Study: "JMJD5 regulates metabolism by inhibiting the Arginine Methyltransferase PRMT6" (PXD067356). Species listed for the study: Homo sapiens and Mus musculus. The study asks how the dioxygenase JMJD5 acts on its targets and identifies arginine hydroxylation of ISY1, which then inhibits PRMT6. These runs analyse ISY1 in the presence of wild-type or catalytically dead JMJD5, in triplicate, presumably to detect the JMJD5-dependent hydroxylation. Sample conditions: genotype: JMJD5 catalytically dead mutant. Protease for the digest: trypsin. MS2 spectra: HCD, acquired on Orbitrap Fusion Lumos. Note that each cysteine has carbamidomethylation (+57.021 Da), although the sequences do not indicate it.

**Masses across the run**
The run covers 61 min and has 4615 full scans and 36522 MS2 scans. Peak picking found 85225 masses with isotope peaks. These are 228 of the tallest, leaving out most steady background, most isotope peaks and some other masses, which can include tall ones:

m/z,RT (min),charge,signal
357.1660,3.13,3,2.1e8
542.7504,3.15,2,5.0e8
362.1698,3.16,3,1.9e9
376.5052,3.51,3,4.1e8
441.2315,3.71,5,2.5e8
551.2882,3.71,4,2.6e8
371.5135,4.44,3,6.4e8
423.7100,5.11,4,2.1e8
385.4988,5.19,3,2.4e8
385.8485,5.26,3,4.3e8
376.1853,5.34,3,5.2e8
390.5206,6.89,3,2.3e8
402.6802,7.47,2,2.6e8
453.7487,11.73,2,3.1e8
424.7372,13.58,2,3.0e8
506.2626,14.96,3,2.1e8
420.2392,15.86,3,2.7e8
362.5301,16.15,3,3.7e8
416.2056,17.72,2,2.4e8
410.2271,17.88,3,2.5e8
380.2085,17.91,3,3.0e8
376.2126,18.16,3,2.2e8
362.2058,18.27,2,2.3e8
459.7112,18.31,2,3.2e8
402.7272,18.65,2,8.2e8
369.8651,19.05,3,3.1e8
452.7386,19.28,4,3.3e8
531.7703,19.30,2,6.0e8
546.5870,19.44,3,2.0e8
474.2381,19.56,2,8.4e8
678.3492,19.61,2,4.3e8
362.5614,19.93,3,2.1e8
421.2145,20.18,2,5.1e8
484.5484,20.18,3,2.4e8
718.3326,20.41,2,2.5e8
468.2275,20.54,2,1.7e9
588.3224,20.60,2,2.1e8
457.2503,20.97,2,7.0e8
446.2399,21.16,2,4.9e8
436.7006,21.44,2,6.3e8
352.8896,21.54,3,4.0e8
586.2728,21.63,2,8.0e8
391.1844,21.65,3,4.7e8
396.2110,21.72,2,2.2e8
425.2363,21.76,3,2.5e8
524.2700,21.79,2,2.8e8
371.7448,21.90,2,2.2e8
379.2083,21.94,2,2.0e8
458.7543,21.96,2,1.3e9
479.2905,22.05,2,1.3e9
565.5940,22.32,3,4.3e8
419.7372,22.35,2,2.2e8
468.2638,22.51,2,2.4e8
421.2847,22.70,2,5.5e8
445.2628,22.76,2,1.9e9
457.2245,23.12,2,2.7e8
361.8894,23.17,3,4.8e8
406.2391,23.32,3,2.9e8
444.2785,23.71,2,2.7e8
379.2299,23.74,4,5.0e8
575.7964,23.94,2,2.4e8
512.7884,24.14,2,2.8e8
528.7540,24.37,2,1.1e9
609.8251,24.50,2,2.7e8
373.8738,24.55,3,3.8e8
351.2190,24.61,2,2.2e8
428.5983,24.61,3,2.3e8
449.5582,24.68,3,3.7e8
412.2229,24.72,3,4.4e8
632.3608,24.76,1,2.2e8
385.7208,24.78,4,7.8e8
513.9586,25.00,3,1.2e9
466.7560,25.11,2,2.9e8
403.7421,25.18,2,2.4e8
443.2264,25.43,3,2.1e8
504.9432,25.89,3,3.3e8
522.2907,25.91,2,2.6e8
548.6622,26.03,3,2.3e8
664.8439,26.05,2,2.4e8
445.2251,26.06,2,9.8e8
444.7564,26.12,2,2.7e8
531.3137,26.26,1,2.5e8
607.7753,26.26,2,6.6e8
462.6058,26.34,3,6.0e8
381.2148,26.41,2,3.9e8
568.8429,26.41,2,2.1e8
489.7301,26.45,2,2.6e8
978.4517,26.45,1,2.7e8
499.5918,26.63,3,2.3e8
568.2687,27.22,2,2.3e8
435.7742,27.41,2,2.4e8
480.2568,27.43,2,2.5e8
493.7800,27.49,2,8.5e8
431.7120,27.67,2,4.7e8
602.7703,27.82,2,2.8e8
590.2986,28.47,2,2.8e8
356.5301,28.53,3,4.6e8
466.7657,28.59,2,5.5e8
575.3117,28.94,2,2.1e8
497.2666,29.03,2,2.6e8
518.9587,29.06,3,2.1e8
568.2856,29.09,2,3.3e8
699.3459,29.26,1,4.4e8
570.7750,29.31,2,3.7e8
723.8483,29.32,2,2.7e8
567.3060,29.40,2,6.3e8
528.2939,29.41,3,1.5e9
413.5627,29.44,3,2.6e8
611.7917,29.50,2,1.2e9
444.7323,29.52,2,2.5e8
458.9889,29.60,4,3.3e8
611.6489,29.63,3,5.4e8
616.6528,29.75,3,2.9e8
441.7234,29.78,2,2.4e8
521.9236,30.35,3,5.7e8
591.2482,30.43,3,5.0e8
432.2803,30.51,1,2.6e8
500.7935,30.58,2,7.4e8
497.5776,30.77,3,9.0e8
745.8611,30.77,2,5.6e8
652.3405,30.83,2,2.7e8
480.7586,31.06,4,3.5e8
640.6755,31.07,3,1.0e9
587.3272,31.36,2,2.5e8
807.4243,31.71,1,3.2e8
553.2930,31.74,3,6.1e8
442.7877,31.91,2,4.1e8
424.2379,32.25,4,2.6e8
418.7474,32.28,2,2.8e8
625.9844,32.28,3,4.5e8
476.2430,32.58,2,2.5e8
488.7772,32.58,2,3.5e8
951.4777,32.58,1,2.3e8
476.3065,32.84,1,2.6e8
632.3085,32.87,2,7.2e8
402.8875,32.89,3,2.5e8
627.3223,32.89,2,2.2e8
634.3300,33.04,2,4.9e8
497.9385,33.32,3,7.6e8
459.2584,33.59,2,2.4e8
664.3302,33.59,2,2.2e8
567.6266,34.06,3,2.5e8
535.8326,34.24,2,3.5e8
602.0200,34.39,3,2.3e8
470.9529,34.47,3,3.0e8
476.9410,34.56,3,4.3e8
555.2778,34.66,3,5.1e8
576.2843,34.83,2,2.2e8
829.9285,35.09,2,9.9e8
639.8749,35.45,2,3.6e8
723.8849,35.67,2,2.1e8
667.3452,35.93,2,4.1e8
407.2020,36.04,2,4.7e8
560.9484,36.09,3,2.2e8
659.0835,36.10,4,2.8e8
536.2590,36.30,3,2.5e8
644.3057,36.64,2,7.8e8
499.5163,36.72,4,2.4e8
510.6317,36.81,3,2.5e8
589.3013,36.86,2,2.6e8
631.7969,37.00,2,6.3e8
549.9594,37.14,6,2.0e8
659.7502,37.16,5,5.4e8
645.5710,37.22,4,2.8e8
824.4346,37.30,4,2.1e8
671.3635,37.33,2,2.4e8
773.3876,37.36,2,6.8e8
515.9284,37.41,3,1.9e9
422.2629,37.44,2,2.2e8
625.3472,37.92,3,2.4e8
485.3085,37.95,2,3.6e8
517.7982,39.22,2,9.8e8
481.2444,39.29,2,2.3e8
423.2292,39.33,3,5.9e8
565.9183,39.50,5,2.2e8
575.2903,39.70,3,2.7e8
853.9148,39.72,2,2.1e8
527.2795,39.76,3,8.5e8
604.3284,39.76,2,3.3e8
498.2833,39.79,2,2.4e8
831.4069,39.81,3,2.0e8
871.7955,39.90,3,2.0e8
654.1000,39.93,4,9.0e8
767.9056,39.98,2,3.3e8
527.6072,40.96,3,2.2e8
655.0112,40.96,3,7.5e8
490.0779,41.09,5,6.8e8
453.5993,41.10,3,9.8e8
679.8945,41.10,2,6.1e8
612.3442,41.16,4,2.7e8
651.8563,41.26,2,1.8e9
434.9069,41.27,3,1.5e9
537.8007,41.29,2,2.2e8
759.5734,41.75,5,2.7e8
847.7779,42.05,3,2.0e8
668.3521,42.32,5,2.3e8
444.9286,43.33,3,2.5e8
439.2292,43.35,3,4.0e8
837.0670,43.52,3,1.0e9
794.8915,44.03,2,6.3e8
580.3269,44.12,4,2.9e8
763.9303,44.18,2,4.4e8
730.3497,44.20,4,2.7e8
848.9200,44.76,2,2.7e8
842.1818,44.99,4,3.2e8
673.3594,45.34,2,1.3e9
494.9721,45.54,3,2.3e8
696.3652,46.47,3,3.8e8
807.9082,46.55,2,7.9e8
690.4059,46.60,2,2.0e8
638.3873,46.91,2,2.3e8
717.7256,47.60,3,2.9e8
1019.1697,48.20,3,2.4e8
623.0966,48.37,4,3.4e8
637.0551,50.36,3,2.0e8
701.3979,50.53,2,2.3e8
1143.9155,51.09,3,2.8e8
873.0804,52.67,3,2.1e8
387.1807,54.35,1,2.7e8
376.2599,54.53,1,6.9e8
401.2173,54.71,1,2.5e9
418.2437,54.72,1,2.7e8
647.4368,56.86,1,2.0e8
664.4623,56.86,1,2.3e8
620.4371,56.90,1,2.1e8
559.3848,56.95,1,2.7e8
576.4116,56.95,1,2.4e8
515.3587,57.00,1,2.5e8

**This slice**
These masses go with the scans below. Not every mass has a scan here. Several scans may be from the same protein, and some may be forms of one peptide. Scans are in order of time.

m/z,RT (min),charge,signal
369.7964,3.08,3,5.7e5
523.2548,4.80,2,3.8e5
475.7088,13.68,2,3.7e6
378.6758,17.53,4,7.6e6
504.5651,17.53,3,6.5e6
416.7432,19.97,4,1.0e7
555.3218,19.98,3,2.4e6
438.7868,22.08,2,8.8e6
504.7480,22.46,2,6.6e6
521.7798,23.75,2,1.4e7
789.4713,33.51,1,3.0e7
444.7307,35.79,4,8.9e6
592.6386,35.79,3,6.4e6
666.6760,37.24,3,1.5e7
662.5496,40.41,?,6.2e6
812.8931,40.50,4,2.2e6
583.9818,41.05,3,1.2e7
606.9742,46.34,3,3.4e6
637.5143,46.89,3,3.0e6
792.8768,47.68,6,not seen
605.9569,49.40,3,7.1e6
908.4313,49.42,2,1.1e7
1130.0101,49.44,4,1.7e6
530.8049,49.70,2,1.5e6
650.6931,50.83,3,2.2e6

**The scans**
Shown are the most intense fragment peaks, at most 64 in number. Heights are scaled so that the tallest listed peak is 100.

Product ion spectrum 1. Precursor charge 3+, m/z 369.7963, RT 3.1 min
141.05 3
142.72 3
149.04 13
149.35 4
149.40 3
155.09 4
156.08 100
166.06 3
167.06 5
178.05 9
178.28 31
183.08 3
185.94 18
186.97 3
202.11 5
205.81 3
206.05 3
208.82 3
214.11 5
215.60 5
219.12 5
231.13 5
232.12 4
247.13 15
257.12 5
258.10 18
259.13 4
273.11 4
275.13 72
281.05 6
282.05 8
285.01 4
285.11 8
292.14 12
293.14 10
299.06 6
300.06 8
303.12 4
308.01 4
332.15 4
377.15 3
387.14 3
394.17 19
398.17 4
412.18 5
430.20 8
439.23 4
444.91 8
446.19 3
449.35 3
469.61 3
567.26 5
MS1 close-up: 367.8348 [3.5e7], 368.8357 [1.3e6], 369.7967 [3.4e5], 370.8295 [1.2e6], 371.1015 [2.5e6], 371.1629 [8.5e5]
Peak labels: -
Rank 1: no peptide assigned

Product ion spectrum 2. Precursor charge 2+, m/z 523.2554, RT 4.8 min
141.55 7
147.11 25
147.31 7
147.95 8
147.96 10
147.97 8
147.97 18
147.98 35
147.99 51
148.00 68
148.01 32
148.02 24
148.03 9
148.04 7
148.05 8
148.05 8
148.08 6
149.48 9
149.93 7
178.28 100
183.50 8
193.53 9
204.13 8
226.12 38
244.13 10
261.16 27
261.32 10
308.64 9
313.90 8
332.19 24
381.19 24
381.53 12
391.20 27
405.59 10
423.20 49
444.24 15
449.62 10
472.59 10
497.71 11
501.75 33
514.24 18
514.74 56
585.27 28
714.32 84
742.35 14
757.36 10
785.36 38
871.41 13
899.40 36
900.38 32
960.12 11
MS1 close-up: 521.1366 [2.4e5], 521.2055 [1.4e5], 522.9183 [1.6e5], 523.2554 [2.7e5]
Peak labels: 147.11 y1 +K | 261.16 y2 +N | 332.19 y3 +A | 444.24 y8(2+) | 514.24 b4 | 585.27 b5 +A | 714.32 b6 +E | 785.36 b7 +A | 899.40 b8 +N | 244.13 y2-NH3 | 757.36 a7 | 514.74 parent-NH3(2+)
Rank 1: [Carbamyl]-DRQAAEANK, 35%

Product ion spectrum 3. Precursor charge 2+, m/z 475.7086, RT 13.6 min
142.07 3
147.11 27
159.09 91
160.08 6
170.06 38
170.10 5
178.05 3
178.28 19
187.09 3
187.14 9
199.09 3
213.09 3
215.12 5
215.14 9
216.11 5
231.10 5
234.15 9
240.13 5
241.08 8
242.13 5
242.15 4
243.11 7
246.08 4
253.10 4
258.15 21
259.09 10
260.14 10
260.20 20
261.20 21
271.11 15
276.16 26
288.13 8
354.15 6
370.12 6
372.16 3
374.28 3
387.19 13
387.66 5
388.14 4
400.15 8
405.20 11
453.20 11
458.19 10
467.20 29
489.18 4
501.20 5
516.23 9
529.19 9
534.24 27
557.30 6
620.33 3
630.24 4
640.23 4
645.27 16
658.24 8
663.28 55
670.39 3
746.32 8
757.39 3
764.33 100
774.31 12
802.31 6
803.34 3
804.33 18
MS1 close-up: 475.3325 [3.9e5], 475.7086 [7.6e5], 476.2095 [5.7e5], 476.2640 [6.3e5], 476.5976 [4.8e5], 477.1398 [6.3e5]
Peak labels: 147.11 y1 +K | 276.16 y2 +E | 405.20 y3 +E | 534.24 y4 +E | 663.28 y5 +E | 764.33 y6 +T | 288.13 b2 +WT | 258.15 y2-H2O | 387.19 y3-H2O | 516.23 y4-H2O | 645.27 y5-H2O | 746.32 y6-H2O | 260.14 a2 | 467.20 parent-NH3(2+) | 213.09 int(TE-H2O) | 231.10 int(TE) | 241.08 int(EE-H2O) | 259.09 int(EE) | 370.12 int(EEE-H2O) | 388.14 int(EEE) | 489.18 int(TEEE) | 159.09 immonium W
Rank 1: WTEEEEK, 99%
Apparently also in the isolation window: SRIAEIHESRTK, 3+, precursor 476.26. Ions: 557.30 b5 | 620.33 y5 | 670.39 b6 | 757.39 y6

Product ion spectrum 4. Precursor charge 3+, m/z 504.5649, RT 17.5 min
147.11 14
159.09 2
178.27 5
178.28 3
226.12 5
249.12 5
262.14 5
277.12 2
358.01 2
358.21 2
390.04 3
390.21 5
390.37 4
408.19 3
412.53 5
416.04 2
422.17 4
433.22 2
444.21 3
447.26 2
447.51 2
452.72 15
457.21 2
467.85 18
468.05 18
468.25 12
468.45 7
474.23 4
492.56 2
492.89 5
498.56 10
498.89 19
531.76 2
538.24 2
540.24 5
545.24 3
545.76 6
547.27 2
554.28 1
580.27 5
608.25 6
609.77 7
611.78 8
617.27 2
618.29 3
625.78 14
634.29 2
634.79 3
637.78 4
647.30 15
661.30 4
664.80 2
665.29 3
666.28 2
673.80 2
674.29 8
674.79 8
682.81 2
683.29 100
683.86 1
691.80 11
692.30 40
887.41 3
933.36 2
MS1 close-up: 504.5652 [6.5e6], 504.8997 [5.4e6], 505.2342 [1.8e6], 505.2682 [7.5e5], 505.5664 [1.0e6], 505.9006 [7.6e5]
Peak labels: 147.11 y1 +K | 262.14 y2 +D | 422.17 y3 +C | 608.25 y4 +W | 540.24 y9(2+) | 618.29 y10(2+) +R | 412.53 y10(3+) | 682.81 y11(2+) +E | 277.12 b2 +FE | 433.22 b3 +R | 547.27 b5 +GG | 661.30 b6 +N | 452.72 b8(2+) +SR | 545.76 b9(2+) +W | 625.78 b10(2+) +C | 683.29 b11(2+) +D | 609.77 y10-NH3(2+) | 673.80 y11-H2O(2+) | 887.41 b8-NH3 | 444.21 b8-NH3(2+) | 617.27 b10-NH3(2+) | 249.12 a2 | 498.56 parent-H2O(3+) | 498.89 parent-NH3(3+) | 159.09 immonium W
Rank 1: FERGGNSRWCDK, 99%

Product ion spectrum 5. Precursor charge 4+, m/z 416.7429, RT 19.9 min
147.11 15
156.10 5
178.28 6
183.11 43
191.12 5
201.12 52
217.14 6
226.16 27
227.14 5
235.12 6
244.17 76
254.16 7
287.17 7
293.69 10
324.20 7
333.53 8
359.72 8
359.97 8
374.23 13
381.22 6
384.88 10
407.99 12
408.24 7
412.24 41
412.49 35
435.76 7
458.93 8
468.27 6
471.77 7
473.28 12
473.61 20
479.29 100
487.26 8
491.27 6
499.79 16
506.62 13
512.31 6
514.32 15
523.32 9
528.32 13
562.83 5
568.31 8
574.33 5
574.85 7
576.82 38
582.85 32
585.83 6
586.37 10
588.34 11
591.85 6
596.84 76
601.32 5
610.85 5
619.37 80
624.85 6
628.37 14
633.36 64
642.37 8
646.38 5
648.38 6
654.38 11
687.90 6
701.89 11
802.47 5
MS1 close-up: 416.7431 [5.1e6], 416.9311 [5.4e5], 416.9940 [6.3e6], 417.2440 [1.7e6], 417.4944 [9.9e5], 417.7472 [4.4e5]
Peak labels: 147.11 y1 +K | 244.17 y2 +P | 381.22 y3 +H | 191.12 y3(2+) | 648.38 y6 +PGI | 523.32 y9(2+) +LRQ | 591.85 y10(2+) +H | 479.29 y12(3+) +PR | 359.72 y12(4+) | 512.31 y13(3+) +V | 585.83 b10(2+) | 642.37 b11(2+) +I | 506.62 b13(3+) +HP | 226.16 y2-H2O | 227.14 y2-NH3 | 601.32 b5-H2O | 435.76 b7-H2O(2+) | 499.79 b8-H2O(2+) | 576.82 b10-H2O(2+) | 633.36 b11-H2O(2+) | 701.89 b12-H2O(2+) | 201.12 a2 | 412.24 parent-H2O(4+) | 412.49 parent-NH3(4+) | 235.12 int(HP) | 254.16 int(PR) | 359.97 y12(4+) iso1
Rank 1: EVPRHLRQPGIHPK, 99%

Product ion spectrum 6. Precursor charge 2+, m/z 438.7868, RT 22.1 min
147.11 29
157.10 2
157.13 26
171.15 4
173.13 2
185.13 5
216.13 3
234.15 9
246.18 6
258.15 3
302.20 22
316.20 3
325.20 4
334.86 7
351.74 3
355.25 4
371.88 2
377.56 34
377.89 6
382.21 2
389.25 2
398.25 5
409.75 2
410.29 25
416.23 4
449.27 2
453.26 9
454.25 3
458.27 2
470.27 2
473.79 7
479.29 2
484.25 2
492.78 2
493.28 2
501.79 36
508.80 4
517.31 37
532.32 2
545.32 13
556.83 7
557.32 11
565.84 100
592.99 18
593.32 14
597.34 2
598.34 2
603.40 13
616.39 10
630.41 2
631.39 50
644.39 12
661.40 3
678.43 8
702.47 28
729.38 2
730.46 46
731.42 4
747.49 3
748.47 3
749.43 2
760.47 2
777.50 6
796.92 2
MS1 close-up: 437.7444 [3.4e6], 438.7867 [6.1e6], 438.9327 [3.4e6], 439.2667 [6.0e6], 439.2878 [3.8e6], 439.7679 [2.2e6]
Peak labels: 147.11 y1 +K | 246.18 y2 +V | 678.43 y5 +RYL | 777.50 y6 +V | 389.25 y6(2+) | 355.25 b3 +VVR | 631.39 b5 +YL | 316.20 b5(2+) | 730.46 b6 +V | 661.40 y5-NH3 | 760.47 y6-NH3 | 171.15 a2 | 603.40 a5 | 702.47 a6 | 532.32 int(VRYL)
Rank 1: VVRYLVK, 98%

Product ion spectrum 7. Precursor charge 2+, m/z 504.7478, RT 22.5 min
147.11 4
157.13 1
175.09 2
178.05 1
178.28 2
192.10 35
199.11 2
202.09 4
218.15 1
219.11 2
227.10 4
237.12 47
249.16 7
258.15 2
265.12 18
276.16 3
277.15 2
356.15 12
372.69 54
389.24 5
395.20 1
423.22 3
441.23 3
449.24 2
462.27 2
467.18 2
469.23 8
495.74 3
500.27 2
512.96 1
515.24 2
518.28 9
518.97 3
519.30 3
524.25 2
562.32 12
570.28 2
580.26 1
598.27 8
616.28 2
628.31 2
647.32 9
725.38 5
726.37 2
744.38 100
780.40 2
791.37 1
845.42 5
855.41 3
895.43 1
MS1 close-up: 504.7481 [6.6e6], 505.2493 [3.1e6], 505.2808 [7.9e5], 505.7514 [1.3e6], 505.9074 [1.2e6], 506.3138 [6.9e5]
Peak labels: 147.11 y1 +K | 276.16 y2 +E | 389.24 y3 +I | 518.28 y4 +E | 647.32 y5 +E | 744.38 y6 +P | 372.69 y6(2+) | 845.42 y7 +T | 423.22 y7(2+) | 265.12 b2 +YT | 258.15 y2-H2O | 500.27 y4-H2O | 726.37 y6-H2O | 237.12 a2 | 495.74 parent-H2O(2+) | 199.11 int(TP) | 227.10 int(PE) | 356.15 int(PEE) | 469.23 int(PEEI) | 598.27 int(PEEIE)
Rank 1: YTPEEIEK, 99%

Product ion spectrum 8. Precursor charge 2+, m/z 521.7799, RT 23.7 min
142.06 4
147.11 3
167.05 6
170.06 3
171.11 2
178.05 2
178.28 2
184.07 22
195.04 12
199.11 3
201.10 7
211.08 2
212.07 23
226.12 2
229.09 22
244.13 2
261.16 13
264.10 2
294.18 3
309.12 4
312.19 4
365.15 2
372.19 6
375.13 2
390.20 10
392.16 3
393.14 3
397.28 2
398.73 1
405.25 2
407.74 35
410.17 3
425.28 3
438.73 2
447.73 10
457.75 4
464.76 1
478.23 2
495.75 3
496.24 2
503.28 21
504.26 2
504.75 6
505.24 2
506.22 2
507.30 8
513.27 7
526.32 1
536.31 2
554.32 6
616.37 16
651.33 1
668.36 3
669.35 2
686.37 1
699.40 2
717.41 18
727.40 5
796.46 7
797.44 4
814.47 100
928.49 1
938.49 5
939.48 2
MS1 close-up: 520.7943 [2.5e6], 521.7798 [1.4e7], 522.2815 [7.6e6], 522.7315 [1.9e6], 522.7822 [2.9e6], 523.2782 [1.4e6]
Peak labels: 147.11 y1 +K | 261.16 y2 +N | 390.20 y3 +E | 503.28 y4 +L | 616.37 y5 +L | 717.41 y6 +T | 814.47 y7 +P | 407.74 y7(2+) | 464.76 y8(2+) +N | 229.09 b2 +NN | 244.13 y2-NH3 | 372.19 y3-H2O | 699.40 y6-H2O | 796.46 y7-H2O | 797.44 y7-NH3 | 398.73 y7-H2O(2+) | 211.08 b2-H2O | 212.07 b2-NH3 | 309.12 b3-NH3 | 410.17 b4-NH3 | 201.10 a2 | 513.27 parent-NH3(2+) | 171.11 int(PT-CO) | 199.11 int(PT) | 294.18 int(PTL-H2O) | 312.19 int(PTL) | 425.28 int(PTLL) | 554.32 int(PTLLE) | 668.36 int(PTLLEN)
Rank 1: NNPTLLENK, 99%

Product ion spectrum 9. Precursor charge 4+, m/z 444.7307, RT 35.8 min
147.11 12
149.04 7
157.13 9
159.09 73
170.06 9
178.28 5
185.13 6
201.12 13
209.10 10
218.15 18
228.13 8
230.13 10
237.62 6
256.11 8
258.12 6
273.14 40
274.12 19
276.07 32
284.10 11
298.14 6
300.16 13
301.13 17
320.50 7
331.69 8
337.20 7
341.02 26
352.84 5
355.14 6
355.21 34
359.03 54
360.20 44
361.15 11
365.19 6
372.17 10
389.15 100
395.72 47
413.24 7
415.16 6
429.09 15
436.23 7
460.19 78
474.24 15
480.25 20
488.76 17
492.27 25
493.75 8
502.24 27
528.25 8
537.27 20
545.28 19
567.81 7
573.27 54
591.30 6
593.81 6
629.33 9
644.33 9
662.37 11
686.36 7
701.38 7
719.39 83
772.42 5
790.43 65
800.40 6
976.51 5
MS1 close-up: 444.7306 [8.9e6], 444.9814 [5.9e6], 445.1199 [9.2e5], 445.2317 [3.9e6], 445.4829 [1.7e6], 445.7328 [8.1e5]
Peak labels: 147.11 y1 +K | 218.15 y2 +A | 355.21 y3 +H | 492.27 y4 +H | 662.37 y6 +GL | 331.69 y6(2+) | 719.39 y7 +G | 360.20 y7(2+) | 790.43 y8 +A | 395.72 y8(2+) | 976.51 y9 +W | 488.76 y9(2+) | 274.12 b2 +IC | 389.15 b3 +D | 502.24 b4 +I | 573.27 b5 +A | 686.36 b6 +I | 800.40 b7 +N | 201.12 y2-NH3 | 337.20 y3-H2O | 480.25 y9-NH3(2+) | 537.27 y10-NH3(2+) | 593.81 y11-NH3(2+) | 629.33 y12-NH3(2+) | 256.11 b2-H2O | 361.15 a3 | 474.24 a4 | 545.28 a5 | 157.13 int(IA-CO) | 185.13 int(IA) | 209.10 int(HA) | 228.13 int(IN) | 230.13 int(WA-CO) | 258.12 int(WA) | 273.14 int(NW-CO) | 276.07 int(CD) | 300.16 int(DIA) | 301.13 int(NW) | 365.19 int(GGLH) | 372.17 int(NWA) | 413.24 int(DIAI) | 460.19 int(CDIA) | 159.09 immonium W
Rank 1: ICDIAINWAGGLHHAK, 99%

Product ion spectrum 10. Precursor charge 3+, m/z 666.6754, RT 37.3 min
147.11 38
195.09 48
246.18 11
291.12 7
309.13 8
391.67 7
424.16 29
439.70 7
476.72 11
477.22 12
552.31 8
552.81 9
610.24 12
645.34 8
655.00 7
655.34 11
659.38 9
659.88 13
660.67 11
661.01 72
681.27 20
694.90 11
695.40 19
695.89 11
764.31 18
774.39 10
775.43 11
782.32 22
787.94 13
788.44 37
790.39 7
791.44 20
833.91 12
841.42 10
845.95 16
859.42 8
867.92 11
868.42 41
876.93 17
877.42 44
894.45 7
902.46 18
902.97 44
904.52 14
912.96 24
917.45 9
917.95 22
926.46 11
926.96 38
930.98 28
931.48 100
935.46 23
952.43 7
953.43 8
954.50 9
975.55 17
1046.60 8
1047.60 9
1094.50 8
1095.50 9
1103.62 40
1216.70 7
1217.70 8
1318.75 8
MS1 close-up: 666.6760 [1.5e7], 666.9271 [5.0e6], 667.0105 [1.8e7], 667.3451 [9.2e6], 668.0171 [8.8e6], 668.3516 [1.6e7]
Peak labels: 147.11 y1 +K | 246.18 y2 +V | 791.44 y8 | 904.52 y9 +L | 975.55 y10 +A | 1046.60 y11 +A | 1103.62 y12 +G | 552.31 y12(2+) | 1216.70 y13 +I | 659.38 y14(2+) +T | 694.90 y15(2+) +A | 787.94 y16(2+) +W | 930.98 y19(2+) +GND | 195.09 b2 +HG | 309.13 b3 +N | 424.16 b4 +D | 610.24 b5 +W | 681.27 b6 +A | 782.32 b7 +T | 391.67 b7(2+) | 952.43 b9 +IG | 476.72 b9(2+) | 1094.50 b11 +AA | 876.93 b18(2+) | 926.46 b19(2+) +V | 291.12 b3-H2O | 764.31 b7-H2O | 867.92 b18-H2O(2+) | 917.45 b19-H2O(2+) | 660.67 parent-H2O(3+) | 477.22 b9(2+) iso1 | 552.81 y12(2+) iso1 | 659.88 y14(2+) iso1 | 695.40 y15(2+) iso1 | 953.43 b9 iso1 | 1047.60 y11 iso1 | 1095.50 b11 iso1 | 1217.70 y13 iso1
Rank 1: HGNDWATIGAALGRSASSVK, 99%

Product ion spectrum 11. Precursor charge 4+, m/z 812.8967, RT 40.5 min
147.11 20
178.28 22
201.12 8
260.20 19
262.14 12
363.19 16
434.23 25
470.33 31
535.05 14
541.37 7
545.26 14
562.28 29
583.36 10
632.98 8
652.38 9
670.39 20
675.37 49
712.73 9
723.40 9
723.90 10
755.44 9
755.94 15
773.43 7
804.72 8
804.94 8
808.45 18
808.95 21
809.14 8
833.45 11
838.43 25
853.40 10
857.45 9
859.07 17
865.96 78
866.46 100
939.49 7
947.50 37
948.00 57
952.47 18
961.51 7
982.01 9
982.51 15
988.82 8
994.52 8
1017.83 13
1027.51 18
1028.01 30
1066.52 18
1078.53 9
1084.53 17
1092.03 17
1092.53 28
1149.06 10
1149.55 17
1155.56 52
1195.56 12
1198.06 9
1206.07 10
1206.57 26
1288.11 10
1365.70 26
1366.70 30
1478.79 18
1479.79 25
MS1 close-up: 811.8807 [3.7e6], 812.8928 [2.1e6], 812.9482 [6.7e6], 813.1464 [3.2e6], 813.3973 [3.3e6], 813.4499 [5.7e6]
Peak labels: 147.11 y1 +K | 262.14 y2 +D | 363.19 y3 +T | 434.23 y4 +A | 562.28 y5 +Q | 675.37 y6 +I | 838.43 y7 +Y | 952.47 y8 +N | 1066.52 y9 +N | 1195.56 y10 +E | 583.36 b5 | 670.39 b6 +S | 833.45 b7 +Y | 961.51 b8 +Q | 723.40 b12(2+) | 808.45 b14(2+) +VA | 865.96 b15(2+) +D | 947.50 b16(2+) +Y | 1027.51 b17(2+) +C | 1092.03 b18(2+) +E | 1149.06 b19(2+) +N | 1206.07 b20(2+) +N | 545.26 y5-NH3 | 652.38 b6-H2O | 857.45 b15-NH3(2+) | 723.90 b12(2+) iso1 | 808.95 b14(2+) iso1 | 866.46 b15(2+) iso1 | 948.00 b16(2+) iso1 | 1028.01 b17(2+) iso1 | 1092.53 b18(2+) iso1 | 1149.55 b19(2+) iso1 | 1206.57 b20(2+) iso1
Rank 1: RALIESYQNLTRVADYCENNYIQATDK, 99%

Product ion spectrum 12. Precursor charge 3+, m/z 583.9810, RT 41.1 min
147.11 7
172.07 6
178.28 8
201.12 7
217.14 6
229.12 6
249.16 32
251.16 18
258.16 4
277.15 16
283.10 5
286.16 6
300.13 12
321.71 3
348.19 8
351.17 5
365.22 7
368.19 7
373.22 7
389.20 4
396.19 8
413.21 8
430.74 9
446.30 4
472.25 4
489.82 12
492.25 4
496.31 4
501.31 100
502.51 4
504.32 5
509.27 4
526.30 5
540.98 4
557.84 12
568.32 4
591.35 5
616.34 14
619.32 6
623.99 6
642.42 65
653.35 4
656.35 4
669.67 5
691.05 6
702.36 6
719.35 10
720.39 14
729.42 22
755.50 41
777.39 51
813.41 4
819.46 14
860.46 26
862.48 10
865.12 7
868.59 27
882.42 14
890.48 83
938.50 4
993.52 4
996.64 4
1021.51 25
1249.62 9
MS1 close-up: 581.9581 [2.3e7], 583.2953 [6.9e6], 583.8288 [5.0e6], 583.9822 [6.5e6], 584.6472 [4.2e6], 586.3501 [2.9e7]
Peak labels: 147.11 y1 +K | 501.31 y4 +PRT | 251.16 y4(2+) | 616.34 y5 +D | 729.42 y6 +I | 365.22 y6(2+) | 860.46 y7 +M | 430.74 y7(2+) | 472.25 b4 | 619.32 b5 +F | 777.39 b7 +TG | 389.20 b7(2+) | 1021.51 b9 +LM | 1249.62 b11 +ID | 702.36 b6-H2O | 993.52 a9 | 201.12 int(SI) | 229.12 int(ID) | 348.19 int(SIF)
Rank 1: DRSIFTGLMIDPRTK, 99%

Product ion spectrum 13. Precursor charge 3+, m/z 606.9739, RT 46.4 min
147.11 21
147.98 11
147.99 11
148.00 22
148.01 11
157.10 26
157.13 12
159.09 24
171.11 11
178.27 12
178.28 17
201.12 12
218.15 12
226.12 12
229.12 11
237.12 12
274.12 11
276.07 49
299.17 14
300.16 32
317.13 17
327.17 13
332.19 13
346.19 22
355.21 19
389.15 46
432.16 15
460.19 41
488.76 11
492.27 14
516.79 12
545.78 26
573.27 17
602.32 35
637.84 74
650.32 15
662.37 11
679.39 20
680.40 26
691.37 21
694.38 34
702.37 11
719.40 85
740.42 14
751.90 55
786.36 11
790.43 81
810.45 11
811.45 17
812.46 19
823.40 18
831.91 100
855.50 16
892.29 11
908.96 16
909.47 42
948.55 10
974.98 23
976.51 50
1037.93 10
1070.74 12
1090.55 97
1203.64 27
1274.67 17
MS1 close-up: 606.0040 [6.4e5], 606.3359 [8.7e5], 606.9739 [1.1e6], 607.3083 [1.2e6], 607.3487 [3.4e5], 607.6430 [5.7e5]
Relative to scan 9, this peptide measures about 43.01 Da heavier. Recurring here: that scan's y2, y3, y4, y6, y7, y8, y9 and y9(2+). Moved by the same mass: scan 9's b2 to 317.13, b3 to 432.16.
Peak labels: 147.11 y1 +K | 218.15 y2 +A | 355.21 y3 +H | 492.27 y4 +H | 662.37 y6 +GL | 719.40 y7 +G | 790.43 y8 +A | 976.51 y9 +W | 488.76 y9(2+) | 1090.55 y10 +N | 545.78 y10(2+) | 1203.64 y11 +I | 602.32 y11(2+) | 1274.67 y12 +A | 637.84 y12(2+) | 694.38 y13(2+) +I | 751.90 y14(2+) +D | 831.91 y15(2+) +C | 157.10 b1 +[Carbamyl]-I | 317.13 b2 +C | 432.16 b3 +D | 201.12 y2-NH3 | 702.37 y7-NH3 | 823.40 y15-NH3(2+) | 171.11 int(GL) | 229.12 int(DI) | 276.07 int(CD) | 299.17 int(AIN) | 300.16 int(DIA) | 389.15 int(CDI) | 460.19 int(CDIA) | 159.09 immonium W
Rank 1: [Carbamyl]-ICDIAINWAGGLHHAK, 50%

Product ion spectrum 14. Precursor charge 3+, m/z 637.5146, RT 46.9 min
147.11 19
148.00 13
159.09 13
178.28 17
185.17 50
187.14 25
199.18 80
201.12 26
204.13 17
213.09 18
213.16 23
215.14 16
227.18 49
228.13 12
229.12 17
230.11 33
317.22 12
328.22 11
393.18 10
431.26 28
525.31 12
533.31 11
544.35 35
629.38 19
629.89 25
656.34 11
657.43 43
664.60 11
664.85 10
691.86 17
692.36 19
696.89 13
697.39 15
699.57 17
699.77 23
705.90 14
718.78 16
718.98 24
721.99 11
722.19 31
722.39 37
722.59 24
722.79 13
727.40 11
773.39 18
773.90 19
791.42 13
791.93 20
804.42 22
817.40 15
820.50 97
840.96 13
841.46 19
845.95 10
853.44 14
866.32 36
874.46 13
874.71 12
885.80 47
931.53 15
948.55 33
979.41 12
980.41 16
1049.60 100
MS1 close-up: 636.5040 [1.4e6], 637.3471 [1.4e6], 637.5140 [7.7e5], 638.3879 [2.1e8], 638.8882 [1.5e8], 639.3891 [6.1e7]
Peak labels: -
Rank 1: no peptide assigned
Some peaks fit a peptide that may have been co-isolated: LLTQYILNLGK, 2+, precursor 638.39. Ions: 147.11 y1 | 204.13 y2 | 227.18 b2 | 317.22 y3 | 328.22 b3 | 431.26 y4 | 544.35 y5 | 657.43 y6 | 820.50 y7 | 948.55 y8 | 1049.60 y9

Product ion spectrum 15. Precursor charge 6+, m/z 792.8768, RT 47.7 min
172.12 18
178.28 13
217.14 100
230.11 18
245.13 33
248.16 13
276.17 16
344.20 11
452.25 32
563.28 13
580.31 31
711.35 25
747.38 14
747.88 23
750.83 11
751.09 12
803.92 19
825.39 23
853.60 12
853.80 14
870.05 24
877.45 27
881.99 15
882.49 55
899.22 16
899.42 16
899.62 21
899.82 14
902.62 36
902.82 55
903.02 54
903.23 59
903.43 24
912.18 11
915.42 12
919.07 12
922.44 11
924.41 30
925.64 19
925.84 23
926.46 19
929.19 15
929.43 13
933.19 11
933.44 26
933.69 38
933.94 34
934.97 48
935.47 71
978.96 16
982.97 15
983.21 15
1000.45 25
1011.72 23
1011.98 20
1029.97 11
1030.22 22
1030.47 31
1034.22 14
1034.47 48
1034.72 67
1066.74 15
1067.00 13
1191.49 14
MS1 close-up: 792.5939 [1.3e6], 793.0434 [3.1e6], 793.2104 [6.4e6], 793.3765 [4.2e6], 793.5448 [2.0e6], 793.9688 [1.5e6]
Peak labels: 248.16 y2 +TK | 452.25 y4 +GF | 580.31 y5 +Q | 711.35 y6 +M | 825.39 y7 +N | 747.38 y13(2+) | 803.92 y14(2+) +L | 877.45 y15(2+) +F | 934.97 y16(2+) +D | 245.13 b2 +MI | 344.20 b3 +V | 870.05 b21(3+) | 924.41 b22(3+) +Y | 1000.45 b24(3+) +ID | 563.28 y5-NH3 | 217.14 a2 | 747.88 y13(2+) iso1 | 935.47 y16(2+) iso1
Rank 1: MIVFKPYQASQHDMCRFHSEDYIDFLQRVSPTNMQGFTK, 90%

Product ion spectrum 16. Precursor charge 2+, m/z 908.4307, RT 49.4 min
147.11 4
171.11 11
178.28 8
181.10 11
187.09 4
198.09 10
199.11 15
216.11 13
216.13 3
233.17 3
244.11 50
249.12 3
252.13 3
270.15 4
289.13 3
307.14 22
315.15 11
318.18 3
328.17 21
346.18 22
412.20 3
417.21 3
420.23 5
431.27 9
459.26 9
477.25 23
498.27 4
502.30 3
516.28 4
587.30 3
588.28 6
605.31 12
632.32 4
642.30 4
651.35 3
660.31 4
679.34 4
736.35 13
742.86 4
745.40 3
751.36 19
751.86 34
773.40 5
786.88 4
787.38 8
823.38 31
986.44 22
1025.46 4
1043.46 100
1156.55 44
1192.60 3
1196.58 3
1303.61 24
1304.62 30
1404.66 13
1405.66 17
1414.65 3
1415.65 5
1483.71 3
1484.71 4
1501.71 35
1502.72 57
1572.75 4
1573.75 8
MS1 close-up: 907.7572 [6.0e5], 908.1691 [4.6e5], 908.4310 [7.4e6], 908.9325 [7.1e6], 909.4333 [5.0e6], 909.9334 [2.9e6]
Peak labels: 147.11 y1 +K | 307.14 y2 +C | 420.23 y3 +L | 477.25 y4 +G | 605.31 y5 +Q | 736.35 y6 +M | 823.38 y7 +S | 986.44 y8 +Y | 1043.46 y9 +G | 1156.55 y10 +L | 1303.61 y11 +F | 1404.66 y12 +T | 1501.71 y13 +P | 751.36 y13(2+) | 1572.75 y14 +A | 786.88 y14(2+) | 244.11 b2 +GW | 315.15 b3 +A | 412.20 b4 +P | 660.31 b6 +TF | 773.40 b7 +L | 289.13 y2-H2O | 588.28 y5-NH3 | 1025.46 y9-H2O | 1483.71 y13-H2O | 642.30 b6-H2O | 216.11 a2 | 632.32 a6 | 745.40 a7 | 171.11 int(LG) | 181.10 int(PT-H2O) | 199.11 int(PT) | 249.12 int(TF) | 252.13 int(APT-H2O) | 270.15 int(APT) | 318.18 int(FLG) | 328.17 int(PTF-H2O) | 346.18 int(PTF) | 417.21 int(APTF) | 459.26 int(PTFL) | 516.28 int(PTFLG) | 679.34 int(PTFLGY) | 787.38 y14(2+) iso1 | 1304.62 y11 iso1 | 1405.66 y12 iso1 | 1484.71 y13-H2O iso1 | 1502.72 y13 iso1
Rank 1: GWAPTFLGYSMQGLCK, 99%

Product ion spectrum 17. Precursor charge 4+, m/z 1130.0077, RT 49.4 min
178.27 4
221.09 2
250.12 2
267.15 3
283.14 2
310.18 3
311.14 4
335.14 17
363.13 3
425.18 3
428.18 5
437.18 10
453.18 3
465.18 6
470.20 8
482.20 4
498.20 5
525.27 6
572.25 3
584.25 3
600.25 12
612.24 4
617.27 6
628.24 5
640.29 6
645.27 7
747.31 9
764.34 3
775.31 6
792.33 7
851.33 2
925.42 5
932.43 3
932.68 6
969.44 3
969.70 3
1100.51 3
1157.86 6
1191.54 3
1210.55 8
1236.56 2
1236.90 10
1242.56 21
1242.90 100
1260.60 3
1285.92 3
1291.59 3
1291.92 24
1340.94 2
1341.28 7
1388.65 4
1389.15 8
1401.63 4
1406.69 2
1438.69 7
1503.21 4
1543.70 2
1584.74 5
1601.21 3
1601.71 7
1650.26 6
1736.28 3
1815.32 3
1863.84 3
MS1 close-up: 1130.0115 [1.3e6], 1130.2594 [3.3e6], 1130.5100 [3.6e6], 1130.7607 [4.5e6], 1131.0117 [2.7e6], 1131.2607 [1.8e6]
Peak labels: 310.18 y2 +YK | 525.27 y4 +QS | 640.29 y5 +D | 925.42 y8 +GID | 1406.69 y12 | 1388.65 y24(2+) | 1242.56 y33(3+) | 1291.59 y34(3+) +F | 221.09 b2 +YG | 335.14 b3 +N | 498.20 b4 +Y | 645.27 b5 +F | 792.33 b6 +F | 628.24 b5-NH3 | 775.31 b6-NH3 | 470.20 a4 | 617.27 a5 | 764.34 a6 | 425.18 int(NYF) | 428.18 int(PGTGD) | 437.18 int(YCL) | 482.20 int(GNYF) | 572.25 int(NYFF) | 600.25 int(YYCL) | 1389.15 y24(2+) iso1
Rank 1: YGNYFFPGTGDMYEVGAESGRYYCLNVPLRDGIDDQSYK, 90%

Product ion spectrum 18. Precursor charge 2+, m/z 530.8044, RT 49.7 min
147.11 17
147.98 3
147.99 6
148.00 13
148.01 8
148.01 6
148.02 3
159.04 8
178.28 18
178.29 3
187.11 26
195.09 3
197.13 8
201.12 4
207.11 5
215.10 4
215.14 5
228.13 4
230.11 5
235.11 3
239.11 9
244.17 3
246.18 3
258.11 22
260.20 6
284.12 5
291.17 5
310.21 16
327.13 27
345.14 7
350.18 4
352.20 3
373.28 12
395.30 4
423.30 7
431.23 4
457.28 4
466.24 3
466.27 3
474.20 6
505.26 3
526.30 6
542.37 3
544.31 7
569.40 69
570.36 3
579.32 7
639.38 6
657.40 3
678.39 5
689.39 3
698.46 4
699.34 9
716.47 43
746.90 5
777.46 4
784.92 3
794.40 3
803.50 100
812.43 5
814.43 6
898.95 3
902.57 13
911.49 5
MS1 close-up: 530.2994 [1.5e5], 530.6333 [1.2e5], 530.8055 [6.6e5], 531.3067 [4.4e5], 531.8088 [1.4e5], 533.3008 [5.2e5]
Peak labels: 147.11 y1 +K | 260.20 y2 +I | 373.28 y3 +L | 569.40 y5 +PV | 716.47 y6 +F | 803.50 y7 +S | 902.57 y8 +V | 159.04 b1 +[Carbamyl]-D | 258.11 b2 +V | 345.14 b3 +S | 327.13 b3-H2O | 474.20 b4-H2O | 230.11 a2 | 187.11 int(VS) | 197.13 int(PV) | 207.11 int(SF-CO) | 235.11 int(SF) | 310.21 int(PVL) | 423.30 int(PVLI) | 431.23 int(VSFP) | 457.28 int(FPVL)
Rank 1: [Carbamyl]-DVSFPVLIK, 90%

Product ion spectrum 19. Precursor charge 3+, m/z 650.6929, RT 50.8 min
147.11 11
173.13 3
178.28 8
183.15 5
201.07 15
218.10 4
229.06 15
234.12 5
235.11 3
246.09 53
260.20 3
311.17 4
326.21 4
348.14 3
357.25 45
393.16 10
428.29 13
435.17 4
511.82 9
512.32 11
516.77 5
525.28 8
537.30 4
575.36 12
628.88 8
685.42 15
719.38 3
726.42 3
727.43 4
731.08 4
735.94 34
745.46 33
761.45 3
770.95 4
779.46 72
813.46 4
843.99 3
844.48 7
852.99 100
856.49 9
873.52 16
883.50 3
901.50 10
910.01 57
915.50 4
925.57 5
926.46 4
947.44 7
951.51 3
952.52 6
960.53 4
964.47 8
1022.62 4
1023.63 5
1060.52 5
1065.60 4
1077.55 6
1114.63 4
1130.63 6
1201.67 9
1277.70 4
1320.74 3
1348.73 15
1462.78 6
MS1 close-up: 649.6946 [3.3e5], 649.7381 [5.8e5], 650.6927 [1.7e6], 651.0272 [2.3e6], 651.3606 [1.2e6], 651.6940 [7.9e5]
Peak labels: 147.11 y1 +K | 260.20 y2 +L | 357.25 y3 +P | 428.29 y4 +A | 575.36 y5 +F | 745.46 y7 +GL | 873.52 y8 +Q | 628.88 y11(2+) +RNI | 685.42 y12(2+) +L | 735.94 y13(2+) +T | 779.46 y14(2+) +S | 852.99 y15(2+) +F | 910.01 y16(2+) +N | 246.09 b2 +MN | 393.16 b3 +F | 964.47 b8 | 1077.55 b9 +I | 856.49 y8-NH3 | 727.43 y13-NH3(2+) | 770.95 y14-NH3(2+) | 843.99 y15-H2O(2+) | 844.48 y15-NH3(2+) | 901.50 y16-NH3(2+) | 229.06 b2-NH3 | 947.44 b8-NH3 | 1060.52 b9-NH3 | 218.10 a2 | 235.11 int(FS)
Rank 1: MNFSTLRNIQGLFAPLK, 99%

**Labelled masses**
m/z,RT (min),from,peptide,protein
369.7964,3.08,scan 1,unlabelled,-
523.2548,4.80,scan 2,[Carbamyl]-DRQAAEANK (only a guess),"ANKRD17, if the peptide is right"
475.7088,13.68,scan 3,WTEEEEK,DMTF1
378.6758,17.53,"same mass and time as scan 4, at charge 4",FERGGNSRWCDK,DDX3X (or a close relative)
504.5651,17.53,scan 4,FERGGNSRWCDK,DDX3X (or a close relative)
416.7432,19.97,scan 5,EVPRHLRQPGIHPK,SLBP
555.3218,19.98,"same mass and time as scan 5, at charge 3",EVPRHLRQPGIHPK,SLBP
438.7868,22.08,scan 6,VVRYLVK,ANKRD17
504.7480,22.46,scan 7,YTPEEIEK,DMTF1
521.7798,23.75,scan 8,NNPTLLENK,DMTF1
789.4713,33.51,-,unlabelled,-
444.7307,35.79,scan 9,ICDIAINWAGGLHHAK,HDAC3
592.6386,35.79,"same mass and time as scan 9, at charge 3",ICDIAINWAGGLHHAK,HDAC3
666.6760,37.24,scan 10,HGNDWATIGAALGRSASSVK,DMTF1
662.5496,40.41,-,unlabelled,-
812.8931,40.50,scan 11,RALIESYQNLTRVADYCENNYIQATDK,ABI1
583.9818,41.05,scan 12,DRSIFTGLMIDPRTK,WDR75
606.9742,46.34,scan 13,[Carbamyl]-ICDIAINWAGGLHHAK (uncertain),"HDAC3, if the peptide is right"
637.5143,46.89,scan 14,unlabelled,-
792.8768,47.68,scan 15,MIVFKPYQASQHDMCRFHSEDYIDFLQRVSPTNMQGFTK,HDAC3
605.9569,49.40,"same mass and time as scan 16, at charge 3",GWAPTFLGYSMQGLCK,SLC25A3
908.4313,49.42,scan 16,GWAPTFLGYSMQGLCK,SLC25A3
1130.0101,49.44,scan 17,YGNYFFPGTGDMYEVGAESGRYYCLNVPLRDGIDDQSYK,HDAC3
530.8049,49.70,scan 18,[Carbamyl]-DVSFPVLIK,DMTF1
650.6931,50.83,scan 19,MNFSTLRNIQGLFAPLK,POMP

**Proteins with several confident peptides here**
- Scans 3, 7, 8, 10 and 18: 5 peptides of Cyclin-D-binding Myb-like transcription factor 1 (DMTF1, Q9Y222). These scans cover residues 227-234, 242-261, 276-282, 396-404 and 415-423 of its 760 residues.
- Scans 9, 15 and 17: 3 peptides of Histone deacetylase 3 (HDAC3, O15379). These scans cover residues 45-83, 122-137 and 195-233 of its 428 residues. Scan 13 may belong here too.